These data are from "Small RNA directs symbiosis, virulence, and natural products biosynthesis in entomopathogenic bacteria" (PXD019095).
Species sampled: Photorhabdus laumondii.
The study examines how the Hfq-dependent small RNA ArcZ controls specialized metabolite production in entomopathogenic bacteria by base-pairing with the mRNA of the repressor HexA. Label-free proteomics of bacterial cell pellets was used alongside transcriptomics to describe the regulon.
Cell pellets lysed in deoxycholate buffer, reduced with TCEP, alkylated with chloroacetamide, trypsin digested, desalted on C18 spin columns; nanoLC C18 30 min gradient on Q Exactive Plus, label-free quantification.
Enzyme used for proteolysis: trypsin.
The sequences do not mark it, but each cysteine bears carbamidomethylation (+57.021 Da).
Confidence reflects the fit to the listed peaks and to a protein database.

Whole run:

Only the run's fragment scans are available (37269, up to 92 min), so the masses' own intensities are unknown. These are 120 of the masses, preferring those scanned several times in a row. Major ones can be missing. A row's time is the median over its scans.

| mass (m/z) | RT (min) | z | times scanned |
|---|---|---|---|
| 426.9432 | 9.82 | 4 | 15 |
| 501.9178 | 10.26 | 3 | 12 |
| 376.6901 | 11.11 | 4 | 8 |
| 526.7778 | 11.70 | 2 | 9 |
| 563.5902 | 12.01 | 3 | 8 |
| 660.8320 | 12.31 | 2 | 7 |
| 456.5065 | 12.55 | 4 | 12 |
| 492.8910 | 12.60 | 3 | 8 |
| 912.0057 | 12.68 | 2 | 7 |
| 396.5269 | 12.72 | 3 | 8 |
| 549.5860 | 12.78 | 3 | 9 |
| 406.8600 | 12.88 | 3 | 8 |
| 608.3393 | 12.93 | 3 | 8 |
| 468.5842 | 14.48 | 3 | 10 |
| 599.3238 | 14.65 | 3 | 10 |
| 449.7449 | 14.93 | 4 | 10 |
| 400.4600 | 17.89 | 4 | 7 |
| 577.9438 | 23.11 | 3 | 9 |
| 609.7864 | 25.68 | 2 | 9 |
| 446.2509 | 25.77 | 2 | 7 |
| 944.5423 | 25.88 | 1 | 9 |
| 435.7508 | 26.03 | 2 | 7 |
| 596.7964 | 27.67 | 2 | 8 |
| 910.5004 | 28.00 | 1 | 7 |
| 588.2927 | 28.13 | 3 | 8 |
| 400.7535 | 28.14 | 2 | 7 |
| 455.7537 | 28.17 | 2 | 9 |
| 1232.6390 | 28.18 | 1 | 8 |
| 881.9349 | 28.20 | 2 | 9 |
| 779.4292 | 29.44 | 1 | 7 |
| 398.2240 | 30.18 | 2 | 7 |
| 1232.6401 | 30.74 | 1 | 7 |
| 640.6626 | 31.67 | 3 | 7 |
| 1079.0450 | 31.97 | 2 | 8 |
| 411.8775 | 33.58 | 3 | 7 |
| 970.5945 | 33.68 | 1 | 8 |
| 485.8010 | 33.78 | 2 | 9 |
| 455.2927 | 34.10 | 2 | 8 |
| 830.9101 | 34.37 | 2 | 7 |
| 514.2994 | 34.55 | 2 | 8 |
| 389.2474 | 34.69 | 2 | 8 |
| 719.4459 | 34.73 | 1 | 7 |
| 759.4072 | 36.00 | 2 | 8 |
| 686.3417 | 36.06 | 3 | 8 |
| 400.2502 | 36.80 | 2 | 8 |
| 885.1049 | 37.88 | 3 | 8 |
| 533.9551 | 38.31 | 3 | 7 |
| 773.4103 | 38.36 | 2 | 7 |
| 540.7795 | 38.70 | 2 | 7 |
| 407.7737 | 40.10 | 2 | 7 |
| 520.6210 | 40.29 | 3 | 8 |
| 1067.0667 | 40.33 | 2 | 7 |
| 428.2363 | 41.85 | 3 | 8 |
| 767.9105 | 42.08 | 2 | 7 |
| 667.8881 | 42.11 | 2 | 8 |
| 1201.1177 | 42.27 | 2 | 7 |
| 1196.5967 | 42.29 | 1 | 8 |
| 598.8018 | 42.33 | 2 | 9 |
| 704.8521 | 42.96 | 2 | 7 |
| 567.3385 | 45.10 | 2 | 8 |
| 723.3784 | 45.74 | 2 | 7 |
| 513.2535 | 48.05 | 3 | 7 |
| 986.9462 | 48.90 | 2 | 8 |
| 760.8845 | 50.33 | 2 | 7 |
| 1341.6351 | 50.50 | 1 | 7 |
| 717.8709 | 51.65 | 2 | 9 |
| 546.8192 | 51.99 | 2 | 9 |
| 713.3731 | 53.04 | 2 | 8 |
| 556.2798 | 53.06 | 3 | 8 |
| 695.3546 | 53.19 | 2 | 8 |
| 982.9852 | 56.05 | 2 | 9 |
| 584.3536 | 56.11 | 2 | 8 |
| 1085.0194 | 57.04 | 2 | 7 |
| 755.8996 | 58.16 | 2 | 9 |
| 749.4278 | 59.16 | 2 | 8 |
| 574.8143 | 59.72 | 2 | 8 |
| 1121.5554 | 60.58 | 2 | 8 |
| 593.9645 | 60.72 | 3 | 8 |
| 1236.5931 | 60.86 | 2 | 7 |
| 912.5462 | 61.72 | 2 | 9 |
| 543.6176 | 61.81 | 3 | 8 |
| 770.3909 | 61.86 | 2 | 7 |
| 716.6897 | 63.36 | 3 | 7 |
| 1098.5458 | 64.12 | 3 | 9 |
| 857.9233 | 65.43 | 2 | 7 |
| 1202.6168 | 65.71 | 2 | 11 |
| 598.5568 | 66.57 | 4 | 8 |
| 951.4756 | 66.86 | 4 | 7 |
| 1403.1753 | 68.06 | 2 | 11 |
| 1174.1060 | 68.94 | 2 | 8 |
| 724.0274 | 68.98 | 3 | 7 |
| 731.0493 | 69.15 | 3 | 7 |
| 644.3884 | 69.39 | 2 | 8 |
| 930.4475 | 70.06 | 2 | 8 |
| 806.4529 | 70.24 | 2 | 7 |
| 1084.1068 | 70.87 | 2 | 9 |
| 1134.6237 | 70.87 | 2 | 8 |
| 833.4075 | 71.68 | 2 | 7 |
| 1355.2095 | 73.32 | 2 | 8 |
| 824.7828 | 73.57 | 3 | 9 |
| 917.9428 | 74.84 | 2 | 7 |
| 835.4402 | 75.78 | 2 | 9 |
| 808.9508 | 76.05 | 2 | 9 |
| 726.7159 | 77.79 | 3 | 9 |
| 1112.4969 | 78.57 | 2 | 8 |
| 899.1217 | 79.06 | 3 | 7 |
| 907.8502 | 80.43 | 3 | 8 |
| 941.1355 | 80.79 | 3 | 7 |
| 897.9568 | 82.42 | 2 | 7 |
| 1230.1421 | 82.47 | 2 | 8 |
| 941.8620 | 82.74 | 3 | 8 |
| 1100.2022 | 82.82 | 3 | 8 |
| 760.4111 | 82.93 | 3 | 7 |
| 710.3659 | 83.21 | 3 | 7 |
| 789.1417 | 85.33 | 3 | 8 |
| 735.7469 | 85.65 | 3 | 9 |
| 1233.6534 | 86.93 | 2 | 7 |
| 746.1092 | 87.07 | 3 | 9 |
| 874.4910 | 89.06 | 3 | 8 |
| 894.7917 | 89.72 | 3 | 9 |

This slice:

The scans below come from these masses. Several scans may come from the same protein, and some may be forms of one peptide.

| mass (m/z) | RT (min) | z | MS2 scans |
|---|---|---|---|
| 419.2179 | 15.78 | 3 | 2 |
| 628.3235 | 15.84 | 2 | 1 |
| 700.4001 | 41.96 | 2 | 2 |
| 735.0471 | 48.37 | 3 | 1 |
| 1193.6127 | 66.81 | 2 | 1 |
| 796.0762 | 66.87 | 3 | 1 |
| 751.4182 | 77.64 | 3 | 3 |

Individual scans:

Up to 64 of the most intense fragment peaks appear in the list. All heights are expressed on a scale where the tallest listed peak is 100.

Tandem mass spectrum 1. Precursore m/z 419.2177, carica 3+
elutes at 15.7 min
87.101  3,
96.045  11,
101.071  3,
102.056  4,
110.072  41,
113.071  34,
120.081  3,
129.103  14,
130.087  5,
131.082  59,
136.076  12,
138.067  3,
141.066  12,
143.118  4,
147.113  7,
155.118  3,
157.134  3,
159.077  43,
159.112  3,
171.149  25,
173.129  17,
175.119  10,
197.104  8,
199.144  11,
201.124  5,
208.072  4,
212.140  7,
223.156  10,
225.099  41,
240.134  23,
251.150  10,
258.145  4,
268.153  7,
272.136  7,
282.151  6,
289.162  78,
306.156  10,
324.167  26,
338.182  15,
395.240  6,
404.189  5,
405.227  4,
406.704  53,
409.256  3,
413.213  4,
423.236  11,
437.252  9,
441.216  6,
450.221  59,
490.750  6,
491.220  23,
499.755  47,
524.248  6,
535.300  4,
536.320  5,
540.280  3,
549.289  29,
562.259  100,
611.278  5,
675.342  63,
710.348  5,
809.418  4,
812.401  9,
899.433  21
Call: GTVVSHIASDNR
Est. probability: 99%
From: Ribose import binding protein RbsB (rbsB, A0A6L9JT43)
Assignments:
| m/z | ion |
|---|---|
| 110.07 | imm(H) |
| 131.08 | a2 |
| 141.07 | b2-H2O |
| 159.08 | b2 |
| 171.15 | int. VV-CO |
| 173.13 | int. TV-CO |
| 175.12 | y1 |
| 197.10 | int. SH-CO |
| 199.14 | int. VV |
| 201.12 | int. TV |
| 223.16 | int. HI-CO |
| 225.10 | int. SH |
| 240.13 | b3-H2O |
| 251.15 | int. HI |
| 258.15 | b3 |
| 272.14 | y2-NH3 |
| 282.15 | b6-H2O++ |
| 289.16 | y2 |
| 306.16 | int. VSH-H2O |
| 324.17 | int. VSH |
| 338.18 | int. SHI |
| 404.19 | y3 |
| 406.70 | y7++ |
| 413.21 | parent-H2O+++ |
| 423.24 | int. VVSH |
| 437.25 | int. VSHI |
| 441.22 | y8-H2O++ |
| 450.22 | y8++ |
| 490.75 | y9-H2O++ |
| 491.22 | y4 |
| 499.76 | y9++ |
| 540.28 | y10-H2O++ |
| 549.29 | y10++ |
| 562.26 | y5 |
| 675.34 | y6 |
| 812.40 | y7 |
| 899.43 | y8 |

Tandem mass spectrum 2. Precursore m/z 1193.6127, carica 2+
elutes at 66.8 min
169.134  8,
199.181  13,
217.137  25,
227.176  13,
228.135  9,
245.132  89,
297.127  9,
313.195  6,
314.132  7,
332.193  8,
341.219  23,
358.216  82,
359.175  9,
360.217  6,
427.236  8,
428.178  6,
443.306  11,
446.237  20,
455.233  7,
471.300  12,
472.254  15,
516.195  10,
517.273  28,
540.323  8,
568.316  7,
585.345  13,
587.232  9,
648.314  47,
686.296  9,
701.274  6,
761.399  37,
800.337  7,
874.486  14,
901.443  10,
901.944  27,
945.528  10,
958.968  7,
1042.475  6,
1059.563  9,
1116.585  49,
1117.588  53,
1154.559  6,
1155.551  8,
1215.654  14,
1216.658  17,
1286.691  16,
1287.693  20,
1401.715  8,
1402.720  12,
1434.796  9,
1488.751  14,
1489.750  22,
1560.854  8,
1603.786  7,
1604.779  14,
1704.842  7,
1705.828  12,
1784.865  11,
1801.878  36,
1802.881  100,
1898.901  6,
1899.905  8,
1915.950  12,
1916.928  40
Call: LMLINPTDSDAVGNAIIMANNAK
Est. probability: 99%
From: Ribose import binding protein RbsB (rbsB, A0A6L9JT43)
Assignments:
| m/z | ion |
|---|---|
| 199.18 | int. LI-CO |
| 217.14 | a2 |
| 227.18 | int. LI |
| 228.14 | int. IN |
| 245.13 | b2 |
| 314.13 | int. PTD |
| 332.19 | y3 |
| 341.22 | int. LIN |
| 358.22 | b3 |
| 428.18 | int. NPTD |
| 443.31 | a4 |
| 446.24 | y4 |
| 471.30 | b4 |
| 472.25 | int. MLIN |
| 516.20 | int. PTDSD |
| 517.27 | y5 |
| 568.32 | b5-NH3 |
| 585.35 | b5 |
| 587.23 | int. PTDSDA |
| 648.31 | y6 |
| 761.40 | y7 |
| 874.49 | y8 |
| 901.44 | y18++ |
| 945.53 | y9 |
| 1059.56 | y10 |
| 1116.59 | y11 |
| 1117.59 | y11 isotope |
| 1215.65 | y12 |
| 1216.66 | y12 isotope |
| 1286.69 | y13 |
| 1287.69 | y13 isotope |
| 1401.72 | y14 |
| 1402.72 | y14 isotope |
| 1488.75 | y15 |
| 1489.75 | y15 isotope |
| 1603.79 | y16 |
| 1604.78 | y16 isotope |
| 1784.87 | y18-NH3 |
| 1801.88 | y18 |
| 1898.90 | y19-NH3 |
| 1899.91 | y19-NH3 isotope |

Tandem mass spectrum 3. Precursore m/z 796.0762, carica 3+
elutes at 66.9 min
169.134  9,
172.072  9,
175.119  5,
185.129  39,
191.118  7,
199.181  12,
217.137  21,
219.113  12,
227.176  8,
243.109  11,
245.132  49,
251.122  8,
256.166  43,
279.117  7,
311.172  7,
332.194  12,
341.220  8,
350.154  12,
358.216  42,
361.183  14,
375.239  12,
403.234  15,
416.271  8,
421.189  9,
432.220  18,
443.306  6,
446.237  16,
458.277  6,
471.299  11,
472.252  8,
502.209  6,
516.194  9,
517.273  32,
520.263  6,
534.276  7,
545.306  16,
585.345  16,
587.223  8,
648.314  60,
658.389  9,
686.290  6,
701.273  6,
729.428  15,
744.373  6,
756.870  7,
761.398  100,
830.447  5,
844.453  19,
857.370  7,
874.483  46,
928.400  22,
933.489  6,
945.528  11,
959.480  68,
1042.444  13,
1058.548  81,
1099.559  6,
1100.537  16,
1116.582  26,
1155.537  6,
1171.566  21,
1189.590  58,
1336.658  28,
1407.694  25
The same neutral mass as scan 2, at another charge and at about the same time. The peaks in common include that scan's y3, y4, y5, y6, y7, y8, y9 and y11.
Call: LMLINPTDSDAVGNAIIMANNAK
Est. probability: 99%
From: Ribose import binding protein RbsB (rbsB, A0A6L9JT43)
Assignments:
| m/z | ion |
|---|---|
| 172.07 | int. GN |
| 185.13 | int. AI |
| 199.18 | int. LI-CO |
| 217.14 | a2 |
| 227.18 | int. LI |
| 243.11 | int. GNA |
| 245.13 | b2 |
| 332.19 | y3 |
| 341.22 | int. LIN |
| 358.22 | b3 |
| 443.31 | a4 |
| 446.24 | y4 |
| 471.30 | b4 |
| 472.25 | int. MLIN |
| 516.19 | int. PTDSD |
| 517.27 | y5 |
| 585.35 | b5 |
| 587.22 | int. PTDSDA |
| 648.31 | y6 |
| 744.37 | y7-NH3 |
| 761.40 | y7 |
| 874.48 | y8 |
| 945.53 | y9 |
| 1099.56 | y11-NH3 |
| 1100.54 | b10 |
| 1116.58 | y11 |
| 1171.57 | b11 |

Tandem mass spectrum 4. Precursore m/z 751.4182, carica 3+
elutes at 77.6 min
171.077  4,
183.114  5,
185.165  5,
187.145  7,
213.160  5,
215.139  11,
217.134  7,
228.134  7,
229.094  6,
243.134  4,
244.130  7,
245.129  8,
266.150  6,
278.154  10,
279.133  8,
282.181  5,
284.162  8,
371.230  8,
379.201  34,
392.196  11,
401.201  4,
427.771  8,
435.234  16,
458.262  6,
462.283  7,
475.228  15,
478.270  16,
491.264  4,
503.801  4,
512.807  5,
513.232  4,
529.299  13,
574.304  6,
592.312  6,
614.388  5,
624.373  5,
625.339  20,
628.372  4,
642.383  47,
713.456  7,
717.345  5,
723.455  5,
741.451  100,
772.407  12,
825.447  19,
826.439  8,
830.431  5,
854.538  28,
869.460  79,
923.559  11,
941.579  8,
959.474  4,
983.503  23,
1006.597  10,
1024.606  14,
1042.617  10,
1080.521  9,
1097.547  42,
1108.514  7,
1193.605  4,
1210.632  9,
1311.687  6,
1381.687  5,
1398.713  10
Call: KDTIALVISTLNNPFFVTMK
Est. probability: 99%
From: Ribose import binding protein RbsB (rbsB, A0A6L9JT43)
Assignments:
| m/z | ion |
|---|---|
| 185.17 | int. LV-CO |
| 187.15 | int. TI-CO |
| 213.16 | int. LV |
| 215.14 | int. TI |
| 217.13 | int. PF-CO |
| 228.13 | int. LN |
| 229.09 | int. NN |
| 244.13 | b2 |
| 245.13 | int. PF |
| 278.15 | y2 |
| 371.23 | b7++ |
| 379.20 | y3 |
| 392.20 | int. PFF |
| 401.20 | int. DTIA |
| 427.77 | b8++ |
| 435.23 | y7++ |
| 458.26 | b4 |
| 462.28 | b9-H2O++ |
| 478.27 | y4 |
| 491.26 | int. PFFV |
| 512.81 | b10-H2O++ |
| 529.30 | b5 |
| 592.31 | int. PFFVT |
| 614.39 | a6 |
| 624.37 | b6-H2O |
| 625.34 | y5 |
| 642.38 | b6 |
| 713.46 | a7 |
| 741.45 | b7 |
| 772.41 | y6 |
| 854.54 | b8 |
| 869.46 | y7 |
| 923.56 | b9-H2O |
| 983.50 | y8 |
| 1024.61 | b10-H2O |
| 1042.62 | b10 |
| 1080.52 | y9-NH3 |
| 1097.55 | y9 |
| 1193.61 | y10-NH3 |
| 1210.63 | y10 |
| 1311.69 | y11 |
| 1381.69 | y12-NH3 |
| 1398.71 | y12 |

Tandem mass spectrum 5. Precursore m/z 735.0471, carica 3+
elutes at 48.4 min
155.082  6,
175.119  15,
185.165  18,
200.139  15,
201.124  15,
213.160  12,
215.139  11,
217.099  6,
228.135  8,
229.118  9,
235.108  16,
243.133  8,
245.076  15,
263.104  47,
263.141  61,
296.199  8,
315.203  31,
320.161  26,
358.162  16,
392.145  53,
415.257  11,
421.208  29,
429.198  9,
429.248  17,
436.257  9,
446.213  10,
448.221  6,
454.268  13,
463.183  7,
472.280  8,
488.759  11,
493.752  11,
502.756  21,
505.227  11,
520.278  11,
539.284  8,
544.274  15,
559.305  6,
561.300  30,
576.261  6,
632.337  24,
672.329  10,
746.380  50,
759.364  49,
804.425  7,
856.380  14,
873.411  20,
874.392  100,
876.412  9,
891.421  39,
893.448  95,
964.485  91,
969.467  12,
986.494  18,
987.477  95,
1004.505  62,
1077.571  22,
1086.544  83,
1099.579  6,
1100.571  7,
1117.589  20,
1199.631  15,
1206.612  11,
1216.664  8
Call: EADKLGYNLIVLDSQDNPAK
Est. probability: 99%
From: Ribose import binding protein RbsB (rbsB, A0A6L9JT43)
Assignments:
| m/z | ion |
|---|---|
| 185.17 | int. IV-CO |
| 200.14 | y2-H2O |
| 201.12 | y2-NH3 |
| 213.16 | int. IV |
| 228.14 | int. NL |
| 229.12 | int. LD |
| 315.20 | y3 |
| 429.25 | y4 |
| 446.21 | b8++ |
| 448.22 | int. LGYN |
| 493.75 | b9-H2O++ |
| 502.76 | b9++ |
| 539.28 | b5-H2O |
| 544.27 | y5 |
| 672.33 | y6 |
| 759.36 | y7 |
| 856.38 | y8-H2O |
| 873.41 | b8-H2O |
| 874.39 | y8 |
| 891.42 | b8 |
| 969.47 | y9-H2O |
| 986.49 | b9-H2O |
| 987.48 | y9 |
| 1004.51 | b9 |
| 1086.54 | y10 |
| 1099.58 | b10-H2O |
| 1100.57 | b10-NH3 |
| 1117.59 | b10 |
| 1199.63 | y11 |
| 1216.66 | b11 |

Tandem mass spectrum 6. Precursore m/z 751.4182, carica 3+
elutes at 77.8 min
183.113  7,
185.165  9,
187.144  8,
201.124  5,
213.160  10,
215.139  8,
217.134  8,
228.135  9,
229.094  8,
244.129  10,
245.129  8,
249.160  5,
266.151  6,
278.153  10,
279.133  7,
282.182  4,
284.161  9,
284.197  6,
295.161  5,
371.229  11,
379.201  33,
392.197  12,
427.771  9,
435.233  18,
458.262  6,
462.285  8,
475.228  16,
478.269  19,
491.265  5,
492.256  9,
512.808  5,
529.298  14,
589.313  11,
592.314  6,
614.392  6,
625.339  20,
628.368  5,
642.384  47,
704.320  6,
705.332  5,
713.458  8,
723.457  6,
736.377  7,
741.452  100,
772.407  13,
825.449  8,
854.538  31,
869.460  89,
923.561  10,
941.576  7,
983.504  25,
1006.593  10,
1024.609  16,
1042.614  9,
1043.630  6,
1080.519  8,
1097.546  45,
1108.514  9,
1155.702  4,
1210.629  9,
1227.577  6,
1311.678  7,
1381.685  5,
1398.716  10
The same precursor as scan 4 and at about the same time. Recurring here: scan 4's y6, y7, y7++, y8, y9, y10, y11 and y12.
Call: KDTIALVISTLNNPFFVTMK
Est. probability: 99%
From: Ribose import binding protein RbsB (rbsB, A0A6L9JT43)
Assignments:
| m/z | ion |
|---|---|
| 183.11 | int. IS-H2O |
| 185.17 | int. LV-CO |
| 187.14 | int. TI-CO |
| 201.12 | int. IS |
| 213.16 | int. LV |
| 215.14 | int. TI |
| 217.13 | int. PF-CO |
| 228.14 | int. LN |
| 229.09 | int. NN |
| 244.13 | b2 |
| 245.13 | int. PF |
| 278.15 | y2 |
| 284.20 | int. ALV |
| 371.23 | b7++ |
| 379.20 | y3 |
| 392.20 | int. PFF |
| 427.77 | b8++ |
| 435.23 | y7++ |
| 458.26 | b4 |
| 462.29 | b9-H2O++ |
| 478.27 | y4 |
| 491.27 | int. PFFV |
| 492.26 | y8++ |
| 512.81 | b10-H2O++ |
| 529.30 | b5 |
| 592.31 | int. PFFVT |
| 614.39 | a6 |
| 625.34 | y5 |
| 642.38 | b6 |
| 713.46 | a7 |
| 741.45 | b7 |
| 772.41 | y6 |
| 854.54 | b8 |
| 869.46 | y7 |
| 923.56 | b9-H2O |
| 941.58 | b9 |
| 983.50 | y8 |
| 1024.61 | b10-H2O |
| 1042.61 | b10 |
| 1043.63 | b10 isotope |
| 1080.52 | y9-NH3 |
| 1097.55 | y9 |
| 1155.70 | b11 |
| 1210.63 | y10 |
| 1311.68 | y11 |
| 1381.69 | y12-NH3 |
| 1398.72 | y12 |

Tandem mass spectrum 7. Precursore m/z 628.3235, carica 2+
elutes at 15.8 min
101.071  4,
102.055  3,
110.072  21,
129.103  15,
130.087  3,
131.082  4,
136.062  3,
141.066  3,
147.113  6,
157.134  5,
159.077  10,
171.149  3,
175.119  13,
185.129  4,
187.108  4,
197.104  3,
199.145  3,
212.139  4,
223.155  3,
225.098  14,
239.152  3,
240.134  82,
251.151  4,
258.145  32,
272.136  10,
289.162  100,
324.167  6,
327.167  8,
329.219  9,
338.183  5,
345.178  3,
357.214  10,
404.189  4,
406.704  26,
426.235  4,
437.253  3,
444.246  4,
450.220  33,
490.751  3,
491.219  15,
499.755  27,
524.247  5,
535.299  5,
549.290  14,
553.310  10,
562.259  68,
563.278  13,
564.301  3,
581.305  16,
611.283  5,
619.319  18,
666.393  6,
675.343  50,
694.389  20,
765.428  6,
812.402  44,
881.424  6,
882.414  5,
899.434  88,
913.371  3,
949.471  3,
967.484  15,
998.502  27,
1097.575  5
The same neutral mass as scan 1, in a different charge state and at about the same time. The peaks in common include that scan's y5, y6, y7, y7++, y8, y8++, y9++ and y10++.
Call: GTVVSHIASDNR
Est. probability: 99%
From: Ribose import binding protein RbsB (rbsB, A0A6L9JT43)
Assignments:
| m/z | ion |
|---|---|
| 110.07 | imm(H) |
| 131.08 | a2 |
| 141.07 | b2-H2O |
| 157.13 | int. IA-CO |
| 159.08 | b2 |
| 171.15 | int. VV-CO |
| 175.12 | y1 |
| 185.13 | int. IA |
| 187.11 | int. VS |
| 197.10 | int. SH-CO |
| 199.15 | int. VV |
| 223.16 | int. HI-CO |
| 225.10 | int. SH |
| 240.13 | b3-H2O |
| 251.15 | int. HI |
| 258.15 | b3 |
| 272.14 | y2-NH3 |
| 289.16 | y2 |
| 324.17 | int. VSH |
| 329.22 | a4 |
| 338.18 | int. SHI |
| 357.21 | b4 |
| 404.19 | y3 |
| 406.70 | y7++ |
| 426.24 | b5-H2O |
| 437.25 | int. VSHI |
| 444.25 | b5 |
| 450.22 | y8++ |
| 490.75 | y9-H2O++ |
| 491.22 | y4 |
| 499.76 | y9++ |
| 549.29 | y10++ |
| 553.31 | a6 |
| 562.26 | y5 |
| 581.31 | b6 |
| 619.32 | parent-H2O++ |
| 666.39 | a7 |
| 675.34 | y6 |
| 694.39 | b7 |
| 765.43 | b8 |
| 812.40 | y7 |
| 881.42 | y8-H2O |
| 882.41 | y8-NH3 |
| 899.43 | y8 |
| 949.47 | b10-H2O |
| 967.48 | b10 |
| 998.50 | y9 |
| 1097.58 | y10 |

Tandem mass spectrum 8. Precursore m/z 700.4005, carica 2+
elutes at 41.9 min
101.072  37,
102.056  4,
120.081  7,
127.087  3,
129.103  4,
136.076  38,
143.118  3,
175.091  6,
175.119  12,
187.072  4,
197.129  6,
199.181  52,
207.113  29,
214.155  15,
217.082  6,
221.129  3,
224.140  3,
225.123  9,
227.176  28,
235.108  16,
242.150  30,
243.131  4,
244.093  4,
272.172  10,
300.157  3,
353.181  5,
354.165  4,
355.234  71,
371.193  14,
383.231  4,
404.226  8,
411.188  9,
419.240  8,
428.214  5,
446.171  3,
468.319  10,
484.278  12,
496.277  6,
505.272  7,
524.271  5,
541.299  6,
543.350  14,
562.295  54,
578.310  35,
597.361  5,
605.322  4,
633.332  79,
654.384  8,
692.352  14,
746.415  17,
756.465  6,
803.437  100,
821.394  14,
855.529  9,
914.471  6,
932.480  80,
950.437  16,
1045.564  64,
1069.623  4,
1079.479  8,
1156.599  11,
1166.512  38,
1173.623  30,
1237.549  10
Call: IIQLEGIAGTSAAR
Est. probability: 99%
From: Ribose import binding protein RbsB (rbsB, A0A6L9JT43)
Assignments:
| m/z | ion |
|---|---|
| 101.07 | imm(Q) |
| 102.06 | imm(E) |
| 175.12 | y1 |
| 187.07 | int. EG |
| 199.18 | a2 |
| 214.16 | int. IQ-CO |
| 225.12 | int. LE-H2O |
| 227.18 | b2 |
| 242.15 | int. IQ |
| 243.13 | int. LE |
| 300.16 | int. LEG |
| 353.18 | int. QLE-H2O |
| 355.23 | b3 |
| 371.19 | int. QLE |
| 404.23 | y4 |
| 428.21 | int. QLEG |
| 468.32 | b4 |
| 484.28 | int. IQLE |
| 505.27 | y5 |
| 562.30 | y6 |
| 578.31 | y12-H2O++ |
| 597.36 | b5 |
| 633.33 | y7 |
| 654.38 | b6 |
| 746.42 | y8 |
| 803.44 | y9 |
| 914.47 | y10-H2O |
| 932.48 | y10 |
| 1045.56 | y11 |
| 1156.60 | y12-NH3 |
| 1173.62 | y12 |
Another precursor seems to contribute: YASEEESWFPR (2+, m/z 700.81): b2 235.11, y2 272.17, y3 419.24, y4 605.32, y5 692.35, y6 821.39, y7 950.44, y8 1079.48, y9 1166.51, y10 1237.55

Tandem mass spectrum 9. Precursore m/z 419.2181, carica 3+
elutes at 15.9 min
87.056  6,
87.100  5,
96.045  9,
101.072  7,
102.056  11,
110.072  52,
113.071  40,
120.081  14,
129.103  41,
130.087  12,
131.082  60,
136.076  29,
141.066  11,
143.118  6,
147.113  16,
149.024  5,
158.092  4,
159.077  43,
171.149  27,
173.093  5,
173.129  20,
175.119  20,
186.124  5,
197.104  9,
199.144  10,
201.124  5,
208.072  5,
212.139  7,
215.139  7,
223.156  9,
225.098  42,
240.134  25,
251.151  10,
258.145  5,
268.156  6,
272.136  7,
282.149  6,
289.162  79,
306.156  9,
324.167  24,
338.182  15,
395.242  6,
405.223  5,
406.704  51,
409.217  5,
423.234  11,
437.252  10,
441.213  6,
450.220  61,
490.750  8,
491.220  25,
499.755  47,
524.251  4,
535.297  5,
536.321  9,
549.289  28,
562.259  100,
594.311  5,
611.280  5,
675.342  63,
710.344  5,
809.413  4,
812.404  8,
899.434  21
Same neutral mass as scan 7, at another charge and at about the same time. Recurring here: that scan's y5, y6, y7, y7++, y8, y8++, y9++ and y10++.
Call: GTVVSHIASDNR
Est. probability: 99%
From: Ribose import binding protein RbsB (rbsB, A0A6L9JT43)
Assignments:
| m/z | ion |
|---|---|
| 87.06 | imm(N) |
| 110.07 | imm(H) |
| 131.08 | a2 |
| 141.07 | b2-H2O |
| 158.09 | y1-NH3 |
| 159.08 | b2 |
| 171.15 | int. VV-CO |
| 173.13 | int. TV-CO |
| 175.12 | y1 |
| 197.10 | int. SH-CO |
| 199.14 | int. VV |
| 201.12 | int. TV |
| 223.16 | int. HI-CO |
| 225.10 | int. SH |
| 240.13 | b3-H2O |
| 251.15 | int. HI |
| 258.15 | b3 |
| 272.14 | y2-NH3 |
| 282.15 | b6-H2O++ |
| 289.16 | y2 |
| 306.16 | int. VSH-H2O |
| 324.17 | int. VSH |
| 338.18 | int. SHI |
| 406.70 | y7++ |
| 409.22 | int. SHIA |
| 423.23 | int. VVSH |
| 437.25 | int. VSHI |
| 441.21 | y8-H2O++ |
| 450.22 | y8++ |
| 490.75 | y9-H2O++ |
| 491.22 | y4 |
| 499.76 | y9++ |
| 549.29 | y10++ |
| 562.26 | y5 |
| 675.34 | y6 |
| 812.40 | y7 |
| 899.43 | y8 |

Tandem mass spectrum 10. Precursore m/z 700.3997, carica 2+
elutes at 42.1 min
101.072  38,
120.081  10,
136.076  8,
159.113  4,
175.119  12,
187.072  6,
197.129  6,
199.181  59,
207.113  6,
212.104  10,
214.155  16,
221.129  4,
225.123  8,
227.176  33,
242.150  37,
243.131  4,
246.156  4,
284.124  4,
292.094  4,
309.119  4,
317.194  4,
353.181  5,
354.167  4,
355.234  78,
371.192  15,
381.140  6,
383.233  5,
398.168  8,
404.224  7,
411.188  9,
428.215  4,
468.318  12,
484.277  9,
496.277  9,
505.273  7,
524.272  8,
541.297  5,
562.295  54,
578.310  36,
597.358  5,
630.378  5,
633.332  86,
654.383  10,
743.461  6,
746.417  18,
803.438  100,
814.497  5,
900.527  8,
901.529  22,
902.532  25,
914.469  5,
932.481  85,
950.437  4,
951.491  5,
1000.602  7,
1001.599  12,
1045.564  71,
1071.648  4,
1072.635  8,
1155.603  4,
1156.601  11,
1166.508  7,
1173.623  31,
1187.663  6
Same precursor as scan 8 and at about the same time. Shared peaks include scan 8's y5, y6, y7, y8, y9, y10, y11 and y12.
Call: IIQLEGIAGTSAAR
Est. probability: 99%
From: Ribose import binding protein RbsB (rbsB, A0A6L9JT43)
Assignments:
| m/z | ion |
|---|---|
| 101.07 | imm(Q) |
| 175.12 | y1 |
| 187.07 | int. EG |
| 199.18 | a2 |
| 214.16 | int. IQ-CO |
| 225.12 | int. LE-H2O |
| 227.18 | b2 |
| 242.15 | int. IQ |
| 243.13 | int. LE |
| 246.16 | y2 |
| 317.19 | y3 |
| 353.18 | int. QLE-H2O |
| 355.23 | b3 |
| 371.19 | int. QLE |
| 404.22 | y4 |
| 428.22 | int. QLEG |
| 468.32 | b4 |
| 484.28 | int. IQLE |
| 505.27 | y5 |
| 562.30 | y6 |
| 578.31 | y12-H2O++ |
| 597.36 | b5 |
| 633.33 | y7 |
| 654.38 | b6 |
| 746.42 | y8 |
| 803.44 | y9 |
| 914.47 | y10-H2O |
| 932.48 | y10 |
| 1045.56 | y11 |
| 1155.60 | y12-H2O |
| 1156.60 | y12-NH3 |
| 1173.62 | y12 |

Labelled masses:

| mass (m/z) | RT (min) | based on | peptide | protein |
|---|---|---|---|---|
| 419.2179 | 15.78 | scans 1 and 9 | GTVVSHIASDNR | rbsB |
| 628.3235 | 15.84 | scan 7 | GTVVSHIASDNR | rbsB |
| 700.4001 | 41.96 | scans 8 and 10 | IIQLEGIAGTSAAR | rbsB |
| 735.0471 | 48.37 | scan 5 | EADKLGYNLIVLDSQDNPAK | rbsB |
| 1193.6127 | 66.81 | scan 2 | LMLINPTDSDAVGNAIIMANNAK | rbsB |
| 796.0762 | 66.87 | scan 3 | LMLINPTDSDAVGNAIIMANNAK | rbsB |
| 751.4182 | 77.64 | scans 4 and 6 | KDTIALVISTLNNPFFVTMK | rbsB |

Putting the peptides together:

- Scans 1, 2, 3, 4, 5, 6, 7, 8, 9 and 10: 5 peptides of Ribose import binding protein RbsB (rbsB, A0A6L9JT43). These scans cover residues 26-45, 51-70, 85-107, 120-131 and 151-164 of its 296 residues.